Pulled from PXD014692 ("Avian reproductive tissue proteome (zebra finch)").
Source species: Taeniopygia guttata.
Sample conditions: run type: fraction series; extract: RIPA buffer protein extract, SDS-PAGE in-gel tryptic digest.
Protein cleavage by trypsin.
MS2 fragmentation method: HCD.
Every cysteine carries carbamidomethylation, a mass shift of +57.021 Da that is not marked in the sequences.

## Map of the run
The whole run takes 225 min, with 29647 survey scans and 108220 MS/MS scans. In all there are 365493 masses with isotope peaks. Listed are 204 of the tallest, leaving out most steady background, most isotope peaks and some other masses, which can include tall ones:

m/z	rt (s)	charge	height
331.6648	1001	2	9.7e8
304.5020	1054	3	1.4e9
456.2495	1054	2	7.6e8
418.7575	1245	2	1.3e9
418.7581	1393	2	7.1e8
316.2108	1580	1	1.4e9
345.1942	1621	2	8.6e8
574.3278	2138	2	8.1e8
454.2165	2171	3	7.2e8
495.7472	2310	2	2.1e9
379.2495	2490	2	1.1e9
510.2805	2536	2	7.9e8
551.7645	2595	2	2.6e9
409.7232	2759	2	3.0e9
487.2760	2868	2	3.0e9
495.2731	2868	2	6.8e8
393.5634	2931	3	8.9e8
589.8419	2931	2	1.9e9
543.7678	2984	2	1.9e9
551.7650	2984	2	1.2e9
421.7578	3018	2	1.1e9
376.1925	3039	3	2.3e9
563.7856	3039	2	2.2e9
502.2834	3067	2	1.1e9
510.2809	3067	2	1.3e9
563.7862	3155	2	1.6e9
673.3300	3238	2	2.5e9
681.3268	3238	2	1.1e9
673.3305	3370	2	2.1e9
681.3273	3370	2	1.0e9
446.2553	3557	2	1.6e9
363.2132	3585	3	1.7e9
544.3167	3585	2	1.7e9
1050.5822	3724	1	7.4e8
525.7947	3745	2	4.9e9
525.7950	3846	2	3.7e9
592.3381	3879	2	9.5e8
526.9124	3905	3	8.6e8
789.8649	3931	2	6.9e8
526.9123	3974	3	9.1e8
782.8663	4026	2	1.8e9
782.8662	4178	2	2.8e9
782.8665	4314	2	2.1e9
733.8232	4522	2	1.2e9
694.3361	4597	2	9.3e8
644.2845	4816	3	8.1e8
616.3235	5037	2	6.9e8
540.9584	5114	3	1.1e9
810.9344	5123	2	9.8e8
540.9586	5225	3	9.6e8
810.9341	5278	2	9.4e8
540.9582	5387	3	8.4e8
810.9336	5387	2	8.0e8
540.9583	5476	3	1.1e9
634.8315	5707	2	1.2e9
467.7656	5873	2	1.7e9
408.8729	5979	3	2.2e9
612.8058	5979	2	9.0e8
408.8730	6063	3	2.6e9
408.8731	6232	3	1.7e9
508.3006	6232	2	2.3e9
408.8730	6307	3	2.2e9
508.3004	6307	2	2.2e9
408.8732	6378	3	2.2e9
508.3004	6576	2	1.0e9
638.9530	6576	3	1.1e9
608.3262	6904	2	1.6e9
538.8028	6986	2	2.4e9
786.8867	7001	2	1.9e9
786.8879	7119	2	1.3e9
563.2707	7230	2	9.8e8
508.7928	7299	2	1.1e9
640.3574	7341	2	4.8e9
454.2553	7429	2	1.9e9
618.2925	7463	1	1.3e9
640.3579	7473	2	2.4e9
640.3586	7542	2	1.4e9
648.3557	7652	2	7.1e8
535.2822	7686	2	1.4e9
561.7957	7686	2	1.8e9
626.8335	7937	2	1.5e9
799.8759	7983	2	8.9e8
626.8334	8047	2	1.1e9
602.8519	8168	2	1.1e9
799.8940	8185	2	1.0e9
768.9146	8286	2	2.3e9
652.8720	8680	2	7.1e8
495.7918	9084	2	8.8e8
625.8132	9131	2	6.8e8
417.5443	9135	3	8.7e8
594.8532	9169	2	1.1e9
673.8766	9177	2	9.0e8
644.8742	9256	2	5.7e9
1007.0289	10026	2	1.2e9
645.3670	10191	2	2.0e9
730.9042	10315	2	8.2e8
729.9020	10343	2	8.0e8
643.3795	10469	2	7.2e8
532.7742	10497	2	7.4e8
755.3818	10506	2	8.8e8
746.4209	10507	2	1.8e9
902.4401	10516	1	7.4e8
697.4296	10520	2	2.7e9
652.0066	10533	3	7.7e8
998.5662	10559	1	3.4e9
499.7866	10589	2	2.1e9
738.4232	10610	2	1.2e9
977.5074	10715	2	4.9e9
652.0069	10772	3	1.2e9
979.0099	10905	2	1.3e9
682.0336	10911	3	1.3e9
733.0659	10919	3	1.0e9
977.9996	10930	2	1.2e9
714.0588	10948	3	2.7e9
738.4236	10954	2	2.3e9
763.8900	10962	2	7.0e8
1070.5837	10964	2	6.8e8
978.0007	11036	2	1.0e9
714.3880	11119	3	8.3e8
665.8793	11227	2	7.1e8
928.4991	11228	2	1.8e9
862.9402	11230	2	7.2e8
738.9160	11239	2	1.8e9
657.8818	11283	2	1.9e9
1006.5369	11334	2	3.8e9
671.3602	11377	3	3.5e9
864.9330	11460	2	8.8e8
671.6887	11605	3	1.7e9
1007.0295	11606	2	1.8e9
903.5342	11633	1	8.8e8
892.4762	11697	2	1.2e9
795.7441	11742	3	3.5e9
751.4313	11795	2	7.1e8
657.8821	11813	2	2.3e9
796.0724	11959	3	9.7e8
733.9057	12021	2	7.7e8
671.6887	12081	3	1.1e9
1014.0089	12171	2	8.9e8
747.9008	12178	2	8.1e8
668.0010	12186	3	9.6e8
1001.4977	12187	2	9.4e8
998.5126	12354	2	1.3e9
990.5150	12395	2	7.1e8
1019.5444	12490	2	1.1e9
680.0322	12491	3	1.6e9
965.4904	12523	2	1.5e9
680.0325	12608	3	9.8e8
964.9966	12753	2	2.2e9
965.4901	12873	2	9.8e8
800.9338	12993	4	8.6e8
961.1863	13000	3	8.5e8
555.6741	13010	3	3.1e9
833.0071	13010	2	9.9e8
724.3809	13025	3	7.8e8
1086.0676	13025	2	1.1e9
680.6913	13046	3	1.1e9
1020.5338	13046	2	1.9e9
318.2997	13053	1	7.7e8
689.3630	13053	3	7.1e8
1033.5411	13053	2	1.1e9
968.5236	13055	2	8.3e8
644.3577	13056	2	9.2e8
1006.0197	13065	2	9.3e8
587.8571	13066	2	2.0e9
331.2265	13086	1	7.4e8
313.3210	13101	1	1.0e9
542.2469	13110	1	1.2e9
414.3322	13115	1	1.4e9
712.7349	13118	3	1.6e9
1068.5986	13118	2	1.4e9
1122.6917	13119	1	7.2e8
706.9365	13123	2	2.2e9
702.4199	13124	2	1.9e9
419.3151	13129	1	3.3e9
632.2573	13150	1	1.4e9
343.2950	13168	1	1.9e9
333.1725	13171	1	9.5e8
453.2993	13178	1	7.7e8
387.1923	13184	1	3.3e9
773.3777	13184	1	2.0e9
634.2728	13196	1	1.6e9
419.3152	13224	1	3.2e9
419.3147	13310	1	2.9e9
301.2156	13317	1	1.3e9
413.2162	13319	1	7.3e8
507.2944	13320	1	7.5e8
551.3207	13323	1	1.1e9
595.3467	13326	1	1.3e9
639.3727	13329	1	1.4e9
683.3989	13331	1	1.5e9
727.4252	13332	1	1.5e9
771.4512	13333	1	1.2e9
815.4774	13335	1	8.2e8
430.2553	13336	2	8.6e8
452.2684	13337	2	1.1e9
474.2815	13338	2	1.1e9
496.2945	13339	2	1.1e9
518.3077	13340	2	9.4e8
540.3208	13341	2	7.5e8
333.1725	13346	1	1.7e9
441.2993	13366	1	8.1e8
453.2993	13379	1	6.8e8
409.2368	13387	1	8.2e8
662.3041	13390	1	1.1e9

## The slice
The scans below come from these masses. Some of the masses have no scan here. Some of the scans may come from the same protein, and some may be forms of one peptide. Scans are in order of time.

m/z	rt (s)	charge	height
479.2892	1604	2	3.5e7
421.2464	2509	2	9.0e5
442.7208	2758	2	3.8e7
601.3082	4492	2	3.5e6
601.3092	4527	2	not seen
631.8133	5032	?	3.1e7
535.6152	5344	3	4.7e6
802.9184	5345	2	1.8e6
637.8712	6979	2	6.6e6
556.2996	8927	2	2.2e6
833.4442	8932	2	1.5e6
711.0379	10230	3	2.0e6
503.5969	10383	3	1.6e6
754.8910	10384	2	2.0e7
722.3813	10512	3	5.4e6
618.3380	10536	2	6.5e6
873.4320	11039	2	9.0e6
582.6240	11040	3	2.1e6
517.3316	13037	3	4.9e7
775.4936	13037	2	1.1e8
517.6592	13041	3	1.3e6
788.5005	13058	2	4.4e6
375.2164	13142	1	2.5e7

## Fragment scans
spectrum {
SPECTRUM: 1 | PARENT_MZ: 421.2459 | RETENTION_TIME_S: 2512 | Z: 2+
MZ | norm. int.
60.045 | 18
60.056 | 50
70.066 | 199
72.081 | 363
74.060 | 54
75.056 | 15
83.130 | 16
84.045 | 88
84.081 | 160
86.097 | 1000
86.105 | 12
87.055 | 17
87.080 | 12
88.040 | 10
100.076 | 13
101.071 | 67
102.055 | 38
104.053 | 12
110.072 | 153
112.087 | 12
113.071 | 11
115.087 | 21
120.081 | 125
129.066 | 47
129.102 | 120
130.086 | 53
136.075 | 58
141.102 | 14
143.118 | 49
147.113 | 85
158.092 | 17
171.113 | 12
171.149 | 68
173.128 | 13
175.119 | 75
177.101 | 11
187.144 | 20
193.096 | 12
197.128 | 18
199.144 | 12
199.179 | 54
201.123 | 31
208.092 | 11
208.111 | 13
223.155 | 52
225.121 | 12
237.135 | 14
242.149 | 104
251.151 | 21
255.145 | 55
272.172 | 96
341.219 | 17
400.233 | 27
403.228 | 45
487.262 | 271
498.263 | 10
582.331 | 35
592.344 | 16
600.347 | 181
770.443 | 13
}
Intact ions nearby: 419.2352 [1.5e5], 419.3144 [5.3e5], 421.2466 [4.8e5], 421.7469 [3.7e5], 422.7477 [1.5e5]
Peak annotations: 60.045 Imm-S, 70.066 Imm-P, 84.045 Imm-Q-NH3, 86.097 Imm-L/I, 101.071 a2, 112.087 Imm-R-NH3, 129.066 b2, 143.118 GL-CO internal, 158.092 y1-NH3, 171.113 GL internal, 173.128 LS-CO internal, 175.119 y1, 201.123 LS internal, 242.149 b3, 255.145 y2-NH3, 272.172 y2, 400.233 y3, 487.262 y4, 582.331 y5-H2O, 600.347 y5, 770.443 y7
Proposed peptide: AGLLSQPR
Match probability: 0.90
Protein: Mitochondrial import inner membrane translocase subunit (TIMM9, B5FY66)

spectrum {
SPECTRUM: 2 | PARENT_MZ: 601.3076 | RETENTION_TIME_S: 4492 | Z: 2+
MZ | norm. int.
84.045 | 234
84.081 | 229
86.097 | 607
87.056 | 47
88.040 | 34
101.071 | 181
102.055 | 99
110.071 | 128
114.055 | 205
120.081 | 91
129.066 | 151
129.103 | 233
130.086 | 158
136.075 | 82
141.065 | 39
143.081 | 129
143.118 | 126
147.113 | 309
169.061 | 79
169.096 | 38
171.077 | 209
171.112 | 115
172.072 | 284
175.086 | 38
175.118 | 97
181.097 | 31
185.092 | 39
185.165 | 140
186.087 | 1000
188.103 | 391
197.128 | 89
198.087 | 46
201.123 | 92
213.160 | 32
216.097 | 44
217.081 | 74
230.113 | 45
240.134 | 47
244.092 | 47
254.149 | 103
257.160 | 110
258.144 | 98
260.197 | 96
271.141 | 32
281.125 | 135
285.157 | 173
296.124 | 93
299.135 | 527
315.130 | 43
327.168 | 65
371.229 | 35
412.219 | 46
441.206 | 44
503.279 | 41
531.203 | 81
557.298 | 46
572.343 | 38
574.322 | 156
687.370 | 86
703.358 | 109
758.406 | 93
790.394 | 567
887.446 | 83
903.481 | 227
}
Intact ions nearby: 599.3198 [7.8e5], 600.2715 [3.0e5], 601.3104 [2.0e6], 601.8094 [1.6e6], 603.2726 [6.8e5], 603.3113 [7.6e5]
Peak annotations: 84.045 Imm-E-H2O, 84.081 Imm-K-NH3, 86.097 Imm-L/I, 88.040 Imm-D, 101.071 Imm-Q, 102.055 Imm-E, 114.055 b1, 129.103 y1-H2O, 130.086 y1-NH3, 143.081 a2, 147.113 y1, 171.077 b2, 260.197 y2, 271.141 a3, 281.125 b3-H2O, 299.135 b3, 315.130 ADQ internal, 371.229 y3-NH3, 412.219 b4, 503.279 y4, 557.298 y5-NH3, 574.322 y5, 703.358 y6, 790.394 y7, 903.481 y8
Proposed peptide: [+42.0106]-AGQISEADQIK
Match probability: 0.99
Protein: Mitochondrial import inner membrane translocase subunit (TIMM9, B5FY66)

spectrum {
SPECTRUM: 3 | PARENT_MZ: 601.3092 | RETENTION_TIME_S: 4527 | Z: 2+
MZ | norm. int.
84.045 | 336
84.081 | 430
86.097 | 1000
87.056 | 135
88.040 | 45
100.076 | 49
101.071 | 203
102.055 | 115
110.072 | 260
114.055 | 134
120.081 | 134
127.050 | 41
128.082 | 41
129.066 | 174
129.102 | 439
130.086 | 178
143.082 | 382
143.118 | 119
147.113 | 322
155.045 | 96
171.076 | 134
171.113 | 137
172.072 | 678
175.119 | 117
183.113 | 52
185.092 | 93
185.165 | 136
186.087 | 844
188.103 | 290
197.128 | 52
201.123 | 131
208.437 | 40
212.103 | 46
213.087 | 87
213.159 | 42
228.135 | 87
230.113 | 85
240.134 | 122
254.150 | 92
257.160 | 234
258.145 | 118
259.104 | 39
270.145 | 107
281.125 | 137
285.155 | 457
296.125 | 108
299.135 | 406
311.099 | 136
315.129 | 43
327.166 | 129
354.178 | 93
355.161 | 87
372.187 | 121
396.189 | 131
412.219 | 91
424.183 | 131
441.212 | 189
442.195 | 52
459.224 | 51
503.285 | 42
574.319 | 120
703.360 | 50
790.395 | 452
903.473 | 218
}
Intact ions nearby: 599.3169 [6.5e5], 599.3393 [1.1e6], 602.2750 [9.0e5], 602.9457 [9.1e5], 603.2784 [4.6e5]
The same precursor as scan 2. The peaks in common include that scan's b3, b4, y1, y4, y5, y6, y7 and y8.
Peak annotations: 84.045 Imm-E-H2O, 84.081 Imm-K-NH3, 86.097 Imm-L/I, 88.040 Imm-D, 101.071 Imm-Q, 102.055 Imm-E, 114.055 b1, 129.102 y1-H2O, 130.086 y1-NH3, 143.082 a2, 147.113 y1, 171.076 b2, 281.125 b3-H2O, 299.135 b3, 315.129 ADQ internal, 412.219 b4, 503.285 y4, 574.319 y5, 703.360 y6, 790.395 y7, 903.473 y8
Proposed peptide: [+42.0106]-AGQISEADQIK
Match probability: 0.98
Protein: Mitochondrial import inner membrane translocase subunit (TIMM9, B5FY66)

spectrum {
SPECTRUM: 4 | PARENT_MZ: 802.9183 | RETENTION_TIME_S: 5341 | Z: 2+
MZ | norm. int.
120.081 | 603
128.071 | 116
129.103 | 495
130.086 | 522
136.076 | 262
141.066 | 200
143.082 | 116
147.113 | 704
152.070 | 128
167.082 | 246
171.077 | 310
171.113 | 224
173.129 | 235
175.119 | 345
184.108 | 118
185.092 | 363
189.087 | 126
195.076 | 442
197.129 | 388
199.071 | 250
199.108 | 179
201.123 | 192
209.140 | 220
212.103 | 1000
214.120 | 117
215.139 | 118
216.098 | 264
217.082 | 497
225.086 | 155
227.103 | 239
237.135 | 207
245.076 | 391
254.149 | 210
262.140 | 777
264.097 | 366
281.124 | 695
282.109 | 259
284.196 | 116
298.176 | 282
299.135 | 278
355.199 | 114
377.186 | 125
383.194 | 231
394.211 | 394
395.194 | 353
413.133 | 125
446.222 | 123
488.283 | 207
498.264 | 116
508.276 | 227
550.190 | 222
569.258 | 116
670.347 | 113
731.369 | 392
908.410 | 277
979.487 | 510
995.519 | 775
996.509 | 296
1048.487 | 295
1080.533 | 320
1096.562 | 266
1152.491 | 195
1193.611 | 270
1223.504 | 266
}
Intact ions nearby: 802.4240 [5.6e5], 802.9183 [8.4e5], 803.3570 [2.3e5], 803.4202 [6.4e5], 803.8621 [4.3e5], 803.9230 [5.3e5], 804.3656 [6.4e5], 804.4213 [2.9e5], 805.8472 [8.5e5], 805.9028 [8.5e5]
Against scan 3, the neutral mass is about 403.22 Da heavier. Recurring here: scan 3's b2, b3 and y1. Moved by the same mass: scan 3's y7 to 1193.611 (y10 here).
Peak annotations: 120.081 Imm-F, 129.103 y1-H2O, 130.086 y1-NH3, 143.082 a2, 147.113 y1, 171.077 b2, 281.124 b3-H2O, 282.109 b3-NH3, 299.135 b3, 394.211 b4-H2O, 395.194 b4-NH3, 1193.611 y10
Proposed peptide: [+42.0106]-AGQISEADQIKQFK
Match probability: 0.90
Protein: Mitochondrial import inner membrane translocase subunit (TIMM9, B5FY66)

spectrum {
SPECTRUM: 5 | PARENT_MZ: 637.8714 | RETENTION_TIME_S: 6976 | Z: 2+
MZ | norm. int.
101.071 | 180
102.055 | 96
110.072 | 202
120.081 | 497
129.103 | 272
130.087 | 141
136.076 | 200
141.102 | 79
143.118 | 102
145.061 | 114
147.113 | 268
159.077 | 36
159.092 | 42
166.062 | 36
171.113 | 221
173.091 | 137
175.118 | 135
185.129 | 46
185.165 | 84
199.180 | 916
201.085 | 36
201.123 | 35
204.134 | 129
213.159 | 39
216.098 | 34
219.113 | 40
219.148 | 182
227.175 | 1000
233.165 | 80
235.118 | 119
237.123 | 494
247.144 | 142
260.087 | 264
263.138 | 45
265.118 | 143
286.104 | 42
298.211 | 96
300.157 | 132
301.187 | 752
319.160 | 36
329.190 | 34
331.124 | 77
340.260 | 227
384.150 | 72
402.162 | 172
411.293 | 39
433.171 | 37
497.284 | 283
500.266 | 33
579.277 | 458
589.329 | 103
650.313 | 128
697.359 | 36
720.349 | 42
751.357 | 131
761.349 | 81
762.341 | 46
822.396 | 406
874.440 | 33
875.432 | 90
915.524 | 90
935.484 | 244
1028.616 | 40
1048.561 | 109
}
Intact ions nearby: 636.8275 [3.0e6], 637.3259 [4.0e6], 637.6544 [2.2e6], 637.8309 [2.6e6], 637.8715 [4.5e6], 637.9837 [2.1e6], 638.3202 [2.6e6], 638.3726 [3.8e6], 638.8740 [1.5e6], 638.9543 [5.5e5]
Peak annotations: 129.103 y1-H2O, 130.087 y1-NH3, 136.076 Imm-Y, 147.113 y1, 173.091 AT internal, 185.129 IA internal, 199.180 a2, 227.175 b2, 298.211 IIA internal, 319.160 y3, 340.260 b3, 411.293 LIIA internal, 433.171 PYGD internal, 579.277 y5, 650.313 y6, 751.357 y7, 822.396 y8, 935.484 y9, 1048.561 y10
Proposed peptide: LLIIATAPYGDK
Match probability: 0.99
Protein: RuvB-like helicase (RUVBL2, A0A674HCS6)

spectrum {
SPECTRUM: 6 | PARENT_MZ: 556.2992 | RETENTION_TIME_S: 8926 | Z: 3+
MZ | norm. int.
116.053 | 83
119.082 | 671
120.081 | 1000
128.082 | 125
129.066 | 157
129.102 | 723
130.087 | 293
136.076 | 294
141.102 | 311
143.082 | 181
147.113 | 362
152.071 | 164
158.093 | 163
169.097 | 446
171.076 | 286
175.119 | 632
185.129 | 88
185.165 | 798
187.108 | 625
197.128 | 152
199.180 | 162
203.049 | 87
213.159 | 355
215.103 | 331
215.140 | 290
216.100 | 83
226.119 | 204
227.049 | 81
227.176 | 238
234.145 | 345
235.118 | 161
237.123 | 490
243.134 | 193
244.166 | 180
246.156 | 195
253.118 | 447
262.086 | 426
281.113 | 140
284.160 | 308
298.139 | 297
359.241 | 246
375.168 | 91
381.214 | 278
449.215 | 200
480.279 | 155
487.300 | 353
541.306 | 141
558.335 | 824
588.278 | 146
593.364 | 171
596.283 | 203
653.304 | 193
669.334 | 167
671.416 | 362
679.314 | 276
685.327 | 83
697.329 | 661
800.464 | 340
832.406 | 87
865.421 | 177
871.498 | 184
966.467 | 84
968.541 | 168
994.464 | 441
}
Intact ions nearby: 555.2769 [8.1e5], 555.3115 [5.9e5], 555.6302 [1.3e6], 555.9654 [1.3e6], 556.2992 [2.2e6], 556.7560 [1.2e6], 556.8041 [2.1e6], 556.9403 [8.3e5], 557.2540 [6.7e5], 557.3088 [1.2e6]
Peak annotations: 120.081 Imm-F, 136.076 Imm-Y, 158.093 y1-NH3, 175.119 y1, 246.156 y2, 298.139 PAE internal, 359.241 y3, 449.215 b3, 487.300 y4, 541.306 y5-NH3, 558.335 y5, 596.283 b4, 669.334 a5, 671.416 y6, 679.314 b5-H2O, 697.329 b5, 800.464 y7, 865.421 b7, 871.498 y8, 966.467 a8, 994.464 b8
Proposed peptide: RYEFTPAEIAQLAR selected as M+2
Match probability: 0.99
Protein: Sigma non-opioid intracellular receptor 1 (SIGMAR1, A0A674GIJ4)

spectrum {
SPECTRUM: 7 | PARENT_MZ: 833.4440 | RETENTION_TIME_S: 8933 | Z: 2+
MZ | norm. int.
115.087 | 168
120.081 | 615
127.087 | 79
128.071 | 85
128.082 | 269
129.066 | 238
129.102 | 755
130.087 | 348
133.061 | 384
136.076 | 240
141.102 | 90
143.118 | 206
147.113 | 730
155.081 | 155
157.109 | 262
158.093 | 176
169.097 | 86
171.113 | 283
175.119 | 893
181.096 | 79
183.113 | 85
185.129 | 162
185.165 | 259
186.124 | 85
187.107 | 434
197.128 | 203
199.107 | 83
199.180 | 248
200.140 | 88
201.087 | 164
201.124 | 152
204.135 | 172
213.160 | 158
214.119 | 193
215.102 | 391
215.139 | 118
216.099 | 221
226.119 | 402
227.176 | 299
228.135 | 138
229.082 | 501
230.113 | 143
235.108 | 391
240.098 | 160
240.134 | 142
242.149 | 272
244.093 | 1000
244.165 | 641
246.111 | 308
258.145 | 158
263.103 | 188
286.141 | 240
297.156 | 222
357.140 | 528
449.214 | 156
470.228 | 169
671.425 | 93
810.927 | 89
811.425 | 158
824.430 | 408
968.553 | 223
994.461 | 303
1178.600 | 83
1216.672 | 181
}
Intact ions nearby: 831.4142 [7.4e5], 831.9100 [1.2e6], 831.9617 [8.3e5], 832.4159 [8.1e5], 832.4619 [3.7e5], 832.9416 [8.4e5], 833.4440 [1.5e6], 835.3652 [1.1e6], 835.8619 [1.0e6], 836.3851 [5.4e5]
Peak annotations: 120.081 Imm-F, 136.076 Imm-Y, 157.109 y1-H2O, 158.093 y1-NH3, 175.119 y1, 449.214 b3, 671.425 y6, 824.430 p-NH3 2+, 968.553 y9, 994.461 b8, 1178.600 b10, 1216.672 y11
Proposed peptide: RYEFTPAEIAQLAR selected as M+1
Match probability: 0.60
Protein: Sigma non-opioid intracellular receptor 1 (SIGMAR1, A0A674GIJ4), if the peptide is right

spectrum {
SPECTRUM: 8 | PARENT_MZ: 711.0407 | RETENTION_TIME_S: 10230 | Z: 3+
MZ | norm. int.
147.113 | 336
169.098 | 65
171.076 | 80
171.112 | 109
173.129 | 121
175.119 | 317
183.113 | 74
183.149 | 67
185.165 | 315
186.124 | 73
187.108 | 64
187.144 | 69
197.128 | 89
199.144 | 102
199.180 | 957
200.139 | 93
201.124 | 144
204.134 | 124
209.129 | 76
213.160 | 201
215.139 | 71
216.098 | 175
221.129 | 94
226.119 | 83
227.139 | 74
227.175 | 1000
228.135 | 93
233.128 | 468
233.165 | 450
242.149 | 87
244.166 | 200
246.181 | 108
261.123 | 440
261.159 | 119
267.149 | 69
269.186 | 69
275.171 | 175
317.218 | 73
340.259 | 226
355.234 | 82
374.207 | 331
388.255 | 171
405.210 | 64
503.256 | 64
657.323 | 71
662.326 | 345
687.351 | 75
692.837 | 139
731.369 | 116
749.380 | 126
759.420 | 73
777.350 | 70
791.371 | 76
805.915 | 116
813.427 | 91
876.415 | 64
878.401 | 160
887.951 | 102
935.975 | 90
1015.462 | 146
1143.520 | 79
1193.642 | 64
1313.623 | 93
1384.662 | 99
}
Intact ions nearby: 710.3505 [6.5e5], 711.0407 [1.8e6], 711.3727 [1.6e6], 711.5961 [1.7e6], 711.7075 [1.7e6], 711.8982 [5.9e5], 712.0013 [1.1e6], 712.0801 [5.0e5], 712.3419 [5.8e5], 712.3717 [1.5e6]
Peak annotations: 147.113 y1, 200.139 y2-H2O, 201.124 y2-NH3, 233.165 a2, 242.149 IAG internal, 261.159 b2, 275.171 y3, 355.234 LIAG internal, 374.207 IPY internal, 388.255 y4, 657.323 y12 2+, 692.837 y13 2+, 749.380 y14 2+, 791.371 y7, 805.915 y15 2+, 878.401 y8, 935.975 y17 2+, 1015.462 y9, 1143.520 y10, 1313.623 y12, 1384.662 y13
Proposed peptide: FIPYLIAGIQHSCQDIGAK
Match probability: 0.98
Protein: Inosine-5'-monophosphate dehydrogenase (IMPDH2, A0A674HGP7)

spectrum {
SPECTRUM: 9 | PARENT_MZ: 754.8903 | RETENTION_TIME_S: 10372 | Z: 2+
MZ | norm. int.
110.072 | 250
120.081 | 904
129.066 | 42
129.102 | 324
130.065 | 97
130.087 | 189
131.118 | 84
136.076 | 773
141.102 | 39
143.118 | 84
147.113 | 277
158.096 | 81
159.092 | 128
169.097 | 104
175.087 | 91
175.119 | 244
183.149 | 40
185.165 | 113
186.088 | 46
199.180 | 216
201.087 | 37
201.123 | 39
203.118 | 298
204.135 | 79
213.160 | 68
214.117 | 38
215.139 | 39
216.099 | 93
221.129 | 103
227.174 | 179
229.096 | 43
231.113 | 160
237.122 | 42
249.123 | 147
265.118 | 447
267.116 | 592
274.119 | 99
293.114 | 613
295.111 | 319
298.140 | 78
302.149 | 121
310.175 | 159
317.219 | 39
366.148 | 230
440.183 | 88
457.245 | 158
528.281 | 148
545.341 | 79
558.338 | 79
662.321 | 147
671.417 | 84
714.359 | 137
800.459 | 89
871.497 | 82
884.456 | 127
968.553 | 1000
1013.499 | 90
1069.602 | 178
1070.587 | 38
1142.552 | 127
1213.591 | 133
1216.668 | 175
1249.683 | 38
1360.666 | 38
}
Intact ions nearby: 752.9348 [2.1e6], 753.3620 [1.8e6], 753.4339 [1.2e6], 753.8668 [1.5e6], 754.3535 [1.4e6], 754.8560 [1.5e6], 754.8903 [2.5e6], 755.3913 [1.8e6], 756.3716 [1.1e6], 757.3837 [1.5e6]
Peak annotations: 120.081 Imm-F, 136.076 Imm-Y, 141.102 PA-CO internal, 169.097 PA internal, 175.119 y1, 201.087 AE internal, 221.129 FT-CO internal, 231.113 FT-H2O internal, 249.123 FT internal, 265.118 a2, 293.114 b2, 298.140 PAE internal, 440.183 b3, 558.338 y5, 671.417 y6, 800.459 y7, 871.497 y8, 968.553 y9, 1069.602 y10, 1216.668 y11
Proposed peptide: YEFTPAEIAQLAR
Match probability: 0.99
Protein: Sigma non-opioid intracellular receptor 1 (SIGMAR1, A0A674GIJ4)
Likely also present: M[+15.9949]FAEEGIWAFYK, 2+, precursor 754.35. Ions: 147.113 y1, 295.111 b2, 310.175 y2, 366.148 b3, 457.245 y3, 528.281 y4, 714.359 y5, 1142.552 y9, 1213.591 y10, 1360.666 y11

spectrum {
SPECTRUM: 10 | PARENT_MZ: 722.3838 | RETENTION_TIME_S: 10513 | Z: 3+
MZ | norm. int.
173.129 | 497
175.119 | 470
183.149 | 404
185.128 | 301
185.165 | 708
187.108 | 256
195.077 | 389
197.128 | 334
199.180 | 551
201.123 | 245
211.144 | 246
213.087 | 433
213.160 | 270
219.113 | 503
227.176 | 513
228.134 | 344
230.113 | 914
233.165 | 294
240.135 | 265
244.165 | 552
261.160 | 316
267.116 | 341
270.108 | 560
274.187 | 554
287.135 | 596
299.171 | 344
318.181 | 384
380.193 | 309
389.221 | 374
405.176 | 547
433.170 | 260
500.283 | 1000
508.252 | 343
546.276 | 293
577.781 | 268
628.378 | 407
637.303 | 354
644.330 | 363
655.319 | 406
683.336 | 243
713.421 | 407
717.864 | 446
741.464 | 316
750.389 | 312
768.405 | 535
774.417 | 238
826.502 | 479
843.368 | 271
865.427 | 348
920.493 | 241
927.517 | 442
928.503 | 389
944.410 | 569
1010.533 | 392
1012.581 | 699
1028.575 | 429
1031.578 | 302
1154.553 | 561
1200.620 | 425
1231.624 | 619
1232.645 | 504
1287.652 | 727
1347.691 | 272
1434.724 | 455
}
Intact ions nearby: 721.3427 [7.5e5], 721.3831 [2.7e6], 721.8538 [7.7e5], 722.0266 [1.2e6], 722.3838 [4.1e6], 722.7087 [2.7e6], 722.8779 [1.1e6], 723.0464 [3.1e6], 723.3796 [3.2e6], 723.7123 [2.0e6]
Peak annotations: 175.119 y1, 213.087 b2-NH3, 230.113 b2, 270.108 b3-NH3, 274.187 y2, 287.135 b3, 318.181 GFL internal, 389.221 GFLA internal, 500.283 y4, 628.378 y5, 644.330 y12 2+, 717.864 y13 2+, 741.464 y6, 1028.575 y9, 1200.620 y11, 1287.652 y12, 1434.724 y13
Proposed peptide: TQGFLALFSGDTGEIKPEVR
Match probability: 0.90
Protein: RuvB-like helicase (RUVBL2, A0A674HCS6)

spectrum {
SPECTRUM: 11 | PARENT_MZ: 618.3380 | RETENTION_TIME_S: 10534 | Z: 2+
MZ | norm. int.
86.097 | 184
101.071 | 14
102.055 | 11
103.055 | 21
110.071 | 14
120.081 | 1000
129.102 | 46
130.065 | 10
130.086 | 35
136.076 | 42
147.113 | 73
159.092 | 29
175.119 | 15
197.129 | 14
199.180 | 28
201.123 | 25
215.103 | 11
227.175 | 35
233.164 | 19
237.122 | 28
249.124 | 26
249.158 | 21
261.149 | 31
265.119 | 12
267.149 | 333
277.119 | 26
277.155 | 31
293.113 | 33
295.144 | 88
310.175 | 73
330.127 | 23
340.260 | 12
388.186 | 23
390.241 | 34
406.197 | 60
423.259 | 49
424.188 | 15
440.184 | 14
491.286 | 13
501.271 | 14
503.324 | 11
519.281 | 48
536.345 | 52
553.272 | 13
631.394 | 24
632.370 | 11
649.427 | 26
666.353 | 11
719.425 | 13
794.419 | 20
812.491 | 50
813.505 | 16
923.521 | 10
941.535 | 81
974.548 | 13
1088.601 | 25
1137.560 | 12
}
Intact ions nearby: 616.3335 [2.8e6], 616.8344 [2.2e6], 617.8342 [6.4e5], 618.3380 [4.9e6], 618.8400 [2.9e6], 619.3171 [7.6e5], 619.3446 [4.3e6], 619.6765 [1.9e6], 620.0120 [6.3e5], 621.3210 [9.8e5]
Peak annotations: 86.097 Imm-L/I, 102.055 Imm-E, 120.081 Imm-F, 129.102 y1-H2O, 130.086 y1-NH3, 136.076 Imm-Y, 147.113 y1, 199.180 IL-CO internal, 227.175 IL internal, 249.124 FE-CO internal, 249.158 YI-CO internal, 265.119 EY-CO internal, 267.149 a2, 277.119 FE internal, 277.155 YI internal, 293.113 EY internal, 295.144 b2, 310.175 y2, 340.260 ILL internal, 388.186 EYI-H2O internal, 390.241 YIL internal, 406.197 EYI internal, 423.259 y3, 424.188 b3, 440.184 FEY internal, 503.324 YILL internal, 519.281 EYIL internal, 536.345 y4, 649.427 y5, 812.491 y6, 923.521 y7-H2O, 941.535 y7, 1088.601 y8
Proposed peptide: FFEYILLYK
Match probability: 0.99
Protein: Mammalian ependymin-related protein 1 (EPDR1, A0A674H834)

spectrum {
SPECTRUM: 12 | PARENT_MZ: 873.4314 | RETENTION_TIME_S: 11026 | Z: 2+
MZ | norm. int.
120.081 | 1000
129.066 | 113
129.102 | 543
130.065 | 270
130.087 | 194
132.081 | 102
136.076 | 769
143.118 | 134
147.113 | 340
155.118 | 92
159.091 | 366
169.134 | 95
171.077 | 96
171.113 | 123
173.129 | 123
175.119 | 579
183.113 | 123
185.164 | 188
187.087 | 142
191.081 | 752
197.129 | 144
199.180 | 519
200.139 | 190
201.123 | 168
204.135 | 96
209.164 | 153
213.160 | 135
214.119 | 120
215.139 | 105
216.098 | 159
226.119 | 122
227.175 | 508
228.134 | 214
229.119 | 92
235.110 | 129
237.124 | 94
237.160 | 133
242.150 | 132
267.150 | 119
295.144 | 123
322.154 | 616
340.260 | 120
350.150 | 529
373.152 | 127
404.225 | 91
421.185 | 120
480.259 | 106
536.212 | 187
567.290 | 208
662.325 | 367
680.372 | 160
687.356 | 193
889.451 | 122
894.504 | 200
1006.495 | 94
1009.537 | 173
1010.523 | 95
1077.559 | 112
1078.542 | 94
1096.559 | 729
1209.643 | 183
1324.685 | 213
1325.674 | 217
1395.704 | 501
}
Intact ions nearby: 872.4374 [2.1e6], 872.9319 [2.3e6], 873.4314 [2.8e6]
Peak annotations: 120.081 Imm-F, 136.076 Imm-Y, 159.091 Imm-W, 173.129 IS-CO internal, 175.119 y1, 183.113 IS-H2O internal, 197.129 TI-H2O internal, 199.180 II-CO internal, 201.123 IS internal, 215.139 TI internal, 227.175 II internal, 229.119 DI internal, 322.154 a2, 350.150 b2, 373.152 WAD internal, 421.185 b3, 480.259 y4, 536.212 b4, 567.290 y5, 680.372 y6, 894.504 y8, 1009.537 y9, 1078.542 y10-H2O, 1096.559 y10, 1209.643 y11, 1324.685 y12, 1395.704 y13
Proposed peptide: YWADISDTIISGTFR selected as M+1
Match probability: 0.99
Protein: Sigma non-opioid intracellular receptor 1 (SIGMAR1, A0A674GIJ4)

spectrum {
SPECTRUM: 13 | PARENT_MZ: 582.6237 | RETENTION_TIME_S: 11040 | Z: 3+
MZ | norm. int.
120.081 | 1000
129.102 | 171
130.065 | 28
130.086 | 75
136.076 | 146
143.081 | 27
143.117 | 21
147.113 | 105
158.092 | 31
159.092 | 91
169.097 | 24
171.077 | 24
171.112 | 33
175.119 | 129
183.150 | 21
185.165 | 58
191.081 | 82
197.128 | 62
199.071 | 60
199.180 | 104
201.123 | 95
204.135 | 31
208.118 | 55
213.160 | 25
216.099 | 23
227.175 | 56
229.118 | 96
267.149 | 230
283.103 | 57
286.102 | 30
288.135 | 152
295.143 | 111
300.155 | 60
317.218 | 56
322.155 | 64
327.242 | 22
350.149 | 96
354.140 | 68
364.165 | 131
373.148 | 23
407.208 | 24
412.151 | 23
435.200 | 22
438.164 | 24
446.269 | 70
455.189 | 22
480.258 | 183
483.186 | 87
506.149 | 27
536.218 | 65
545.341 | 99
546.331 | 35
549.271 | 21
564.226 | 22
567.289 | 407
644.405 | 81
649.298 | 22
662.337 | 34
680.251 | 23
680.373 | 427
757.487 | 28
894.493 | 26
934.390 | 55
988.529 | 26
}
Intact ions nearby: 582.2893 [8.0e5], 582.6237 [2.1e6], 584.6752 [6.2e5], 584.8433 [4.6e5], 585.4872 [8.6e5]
Peak annotations: 120.081 Imm-F, 136.076 Imm-Y, 158.092 y1-NH3, 159.092 Imm-W, 175.119 y1, 199.180 II-CO internal, 201.123 IS internal, 227.175 II internal, 229.118 DI internal, 300.155 ADI internal, 322.155 a2, 350.149 b2, 373.148 WAD internal, 480.258 y4, 536.218 b4, 567.289 y5, 649.298 b5, 680.373 y6, 934.390 b8-H2O
Proposed peptide: YWADISDTIISGTFR selected as M+1
Match probability: 0.99
Protein: Sigma non-opioid intracellular receptor 1 (SIGMAR1, A0A674GIJ4)

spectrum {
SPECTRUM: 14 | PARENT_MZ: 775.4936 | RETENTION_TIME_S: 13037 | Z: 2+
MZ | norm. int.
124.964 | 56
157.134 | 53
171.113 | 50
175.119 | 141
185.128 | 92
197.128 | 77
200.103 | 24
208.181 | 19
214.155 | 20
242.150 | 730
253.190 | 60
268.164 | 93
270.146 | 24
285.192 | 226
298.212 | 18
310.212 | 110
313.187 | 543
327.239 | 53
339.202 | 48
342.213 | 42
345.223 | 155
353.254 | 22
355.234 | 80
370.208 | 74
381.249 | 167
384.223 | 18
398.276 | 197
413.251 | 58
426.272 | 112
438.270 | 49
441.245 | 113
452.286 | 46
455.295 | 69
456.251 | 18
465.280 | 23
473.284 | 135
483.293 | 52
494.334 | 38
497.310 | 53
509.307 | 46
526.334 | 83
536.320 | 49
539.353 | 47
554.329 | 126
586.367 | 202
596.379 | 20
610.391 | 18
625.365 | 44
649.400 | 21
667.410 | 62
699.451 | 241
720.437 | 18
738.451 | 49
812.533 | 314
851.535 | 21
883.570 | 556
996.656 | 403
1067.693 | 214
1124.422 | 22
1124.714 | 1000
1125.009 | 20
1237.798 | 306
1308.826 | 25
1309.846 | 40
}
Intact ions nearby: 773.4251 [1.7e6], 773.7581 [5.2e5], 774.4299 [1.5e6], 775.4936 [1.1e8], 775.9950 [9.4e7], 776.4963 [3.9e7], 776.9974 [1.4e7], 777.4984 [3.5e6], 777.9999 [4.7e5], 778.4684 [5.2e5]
Peak annotations: 157.134 LA-CO internal, 171.113 GL internal, 175.119 y1, 185.128 LA internal, 214.155 a3, 242.150 b3, 285.192 a4, 298.212 LAL internal, 313.187 b4, 345.223 y3, 355.234 LLQ internal, 398.276 a5, 426.272 b5, 455.295 a6, 456.251 y4-NH3, 465.280 b6-H2O, 473.284 y4, 483.293 b6, 526.334 a7, 536.320 b7-H2O, 554.329 b7, 586.367 y5, 649.400 b8-H2O, 667.410 b8, 699.451 y6, 720.437 b9-H2O, 738.451 b9, 812.533 y7, 851.535 b10, 883.570 y8, 996.656 y9, 1067.693 y10, 1124.714 y11, 1237.798 y12, 1308.826 y13
Proposed peptide: AGLALGALALLLQGLR
Match probability: 0.99
Protein: Sigma non-opioid intracellular receptor 1 (SIGMAR1, A0A674GIJ4)

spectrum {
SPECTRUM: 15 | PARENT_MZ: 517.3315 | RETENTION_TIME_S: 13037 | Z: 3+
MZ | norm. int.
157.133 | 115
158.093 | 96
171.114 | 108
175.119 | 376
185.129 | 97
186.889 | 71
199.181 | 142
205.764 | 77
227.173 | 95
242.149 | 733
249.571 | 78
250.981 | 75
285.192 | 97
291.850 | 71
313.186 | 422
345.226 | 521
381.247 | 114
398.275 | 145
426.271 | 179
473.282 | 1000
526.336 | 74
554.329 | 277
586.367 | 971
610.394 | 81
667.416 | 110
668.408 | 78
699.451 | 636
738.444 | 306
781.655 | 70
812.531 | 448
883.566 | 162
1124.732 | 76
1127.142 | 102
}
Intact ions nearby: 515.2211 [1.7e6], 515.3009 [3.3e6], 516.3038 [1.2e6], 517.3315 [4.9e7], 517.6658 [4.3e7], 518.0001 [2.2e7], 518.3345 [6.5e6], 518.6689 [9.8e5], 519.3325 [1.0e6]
Same neutral mass as scan 14, at another charge and at about the same time. The peaks in common include scan 14's b9, y1, y3, y4, y5, y6, y7 and y8.
Peak annotations: 157.133 LA-CO internal, 158.093 y1-NH3, 171.114 GL internal, 175.119 y1, 185.129 LA internal, 199.181 LL-CO internal, 227.173 LL internal, 242.149 b3, 285.192 a4, 313.186 b4, 345.226 y3, 398.275 a5, 426.271 b5, 473.282 y4, 526.336 a7, 554.329 b7, 586.367 y5, 667.416 b8, 699.451 y6, 738.444 b9, 812.531 y7, 883.566 y8
Proposed peptide: AGLALGALALLLQGLR
Match probability: 0.99
Protein: Sigma non-opioid intracellular receptor 1 (SIGMAR1, A0A674GIJ4)

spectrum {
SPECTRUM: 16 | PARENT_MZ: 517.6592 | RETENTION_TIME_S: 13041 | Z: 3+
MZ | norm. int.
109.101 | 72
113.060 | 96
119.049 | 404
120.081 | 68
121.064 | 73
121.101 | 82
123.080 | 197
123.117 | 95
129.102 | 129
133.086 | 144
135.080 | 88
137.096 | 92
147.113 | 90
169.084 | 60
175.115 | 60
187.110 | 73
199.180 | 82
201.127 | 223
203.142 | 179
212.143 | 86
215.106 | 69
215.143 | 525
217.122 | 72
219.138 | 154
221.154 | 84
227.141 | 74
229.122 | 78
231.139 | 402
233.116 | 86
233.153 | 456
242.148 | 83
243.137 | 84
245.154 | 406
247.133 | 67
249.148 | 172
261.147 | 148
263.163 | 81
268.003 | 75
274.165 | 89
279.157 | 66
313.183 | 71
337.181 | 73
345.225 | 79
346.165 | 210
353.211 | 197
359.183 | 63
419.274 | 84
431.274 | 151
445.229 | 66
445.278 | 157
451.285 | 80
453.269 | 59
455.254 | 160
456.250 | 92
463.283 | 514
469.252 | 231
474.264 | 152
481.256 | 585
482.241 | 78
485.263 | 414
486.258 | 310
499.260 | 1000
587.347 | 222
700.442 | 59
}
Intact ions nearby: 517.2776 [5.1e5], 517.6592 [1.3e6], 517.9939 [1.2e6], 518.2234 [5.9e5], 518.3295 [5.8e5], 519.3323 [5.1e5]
Relative to scan 15, the neutral mass is about 0.98 Da heavier. The peaks in common include that scan's b3, b4, y1 and y3. Shifted by that mass: scan 15's y4 to 474.264, y5 to 587.347, y6 to 700.442.
Peak annotations: 175.115 y1, 229.122 y4-NH3 2+, 242.148 b3, 313.183 b4, 345.225 y3, 474.264 y4, 587.347 y5, 700.442 y6
Proposed peptide: AGLALGALALLLQ[+0.9840]GLR
Match probability: 0.75
Protein: Sigma non-opioid intracellular receptor 1 (SIGMAR1, A0A674GIJ4), if the peptide is right

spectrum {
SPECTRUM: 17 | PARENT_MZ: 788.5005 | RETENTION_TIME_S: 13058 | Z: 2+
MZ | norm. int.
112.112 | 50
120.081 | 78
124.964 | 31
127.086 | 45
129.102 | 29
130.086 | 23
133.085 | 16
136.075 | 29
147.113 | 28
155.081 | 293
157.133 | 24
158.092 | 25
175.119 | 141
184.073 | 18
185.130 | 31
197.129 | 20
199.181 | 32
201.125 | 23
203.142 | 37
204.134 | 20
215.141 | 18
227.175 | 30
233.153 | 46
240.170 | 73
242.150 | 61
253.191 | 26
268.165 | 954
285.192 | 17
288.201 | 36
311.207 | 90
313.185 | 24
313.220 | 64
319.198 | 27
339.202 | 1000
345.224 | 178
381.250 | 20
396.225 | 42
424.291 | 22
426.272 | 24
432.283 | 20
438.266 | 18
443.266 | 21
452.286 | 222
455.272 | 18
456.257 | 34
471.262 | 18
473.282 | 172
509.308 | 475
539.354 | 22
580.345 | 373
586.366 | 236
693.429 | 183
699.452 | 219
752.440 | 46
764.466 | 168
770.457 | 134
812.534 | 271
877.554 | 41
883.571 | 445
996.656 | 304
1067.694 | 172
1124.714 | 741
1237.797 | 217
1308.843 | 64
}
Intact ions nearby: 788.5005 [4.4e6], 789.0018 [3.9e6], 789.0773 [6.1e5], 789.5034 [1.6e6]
Compared with scan 15, this peptide measures about 26.01 Da heavier. The peaks in common include scan 15's y1, y3, y4, y5, y6, y7 and y8. Moved by the same mass: that scan's b3 to 268.165, b4 to 339.202, b5 to 452.286, b7 to 580.345, b8 to 693.429.
Peak annotations: 127.086 a2, 155.081 b2, 157.133 LA-CO internal, 158.092 y1-NH3, 175.119 y1, 185.130 LA internal, 199.181 LL-CO internal, 227.175 LL internal, 240.170 a3, 242.150 LQ internal, 268.165 b3, 288.201 y2, 311.207 a4, 313.185 ALGA internal, 339.202 b4, 345.224 y3, 424.291 a5, 452.286 b5, 455.272 y4-H2O, 456.257 y4-NH3, 473.282 y4, 509.308 b6, 580.345 b7, 586.366 y5, 693.429 b8, 699.452 y6, 764.466 b9, 812.534 y7, 877.554 b10, 883.571 y8, 996.656 y9, 1067.694 y10, 1124.714 y11, 1237.797 y12, 1308.843 y13
Proposed peptide: [+26.0157]-AGLALGALALLLQGLR
Match probability: 0.90
Protein: Sigma non-opioid intracellular receptor 1 (SIGMAR1, A0A674GIJ4)

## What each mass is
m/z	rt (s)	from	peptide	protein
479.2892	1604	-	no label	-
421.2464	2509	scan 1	AGLLSQPR	TIMM9
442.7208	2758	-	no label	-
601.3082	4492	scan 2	[+42.0106]-AGQISEADQIK	TIMM9
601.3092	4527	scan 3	[+42.0106]-AGQISEADQIK	TIMM9
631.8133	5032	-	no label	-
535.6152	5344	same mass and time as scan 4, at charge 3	[+42.0106]-AGQISEADQIKQFK	TIMM9
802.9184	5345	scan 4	[+42.0106]-AGQISEADQIKQFK	TIMM9
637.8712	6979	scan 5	LLIIATAPYGDK	RUVBL2
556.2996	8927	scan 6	RYEFTPAEIAQLAR selected as M+2	SIGMAR1
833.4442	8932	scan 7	RYEFTPAEIAQLAR selected as M+1 (uncertain)	SIGMAR1, if the peptide is right
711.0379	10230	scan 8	FIPYLIAGIQHSCQDIGAK	IMPDH2
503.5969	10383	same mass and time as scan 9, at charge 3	YEFTPAEIAQLAR	SIGMAR1
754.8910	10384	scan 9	YEFTPAEIAQLAR	SIGMAR1
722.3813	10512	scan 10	TQGFLALFSGDTGEIKPEVR	RUVBL2
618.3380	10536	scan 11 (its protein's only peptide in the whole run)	FFEYILLYK	EPDR1 (rests on one peptide)
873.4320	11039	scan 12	YWADISDTIISGTFR selected as M+1	SIGMAR1
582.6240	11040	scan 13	YWADISDTIISGTFR selected as M+1	SIGMAR1
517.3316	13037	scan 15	AGLALGALALLLQGLR	SIGMAR1
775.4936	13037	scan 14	AGLALGALALLLQGLR	SIGMAR1
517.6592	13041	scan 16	AGLALGALALLLQ[+0.9840]GLR (uncertain)	SIGMAR1, if the peptide is right
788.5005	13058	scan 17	[+26.0157]-AGLALGALALLLQGLR	SIGMAR1
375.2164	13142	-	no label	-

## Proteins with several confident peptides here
- Scans 1, 2, 3 and 4: 3 peptides of Mitochondrial import inner membrane translocase subunit (TIMM9, B5FY66). These scans cover residues 2-15 and 82-89 of its 89 residues.
- Scans 5 and 10: 2 peptides of RuvB-like helicase (RUVBL2, A0A674HCS6). These scans cover residues 252-271 and 352-363 of its 475 residues.
- Scans 6, 9, 12, 13, 14, 15 and 17: 4 peptides of Sigma non-opioid intracellular receptor 1 (SIGMAR1, A0A674GIJ4). These scans cover residues 12-27, 34-47 and 120-134 of its 223 residues. Scans 7 and 16 may belong here too.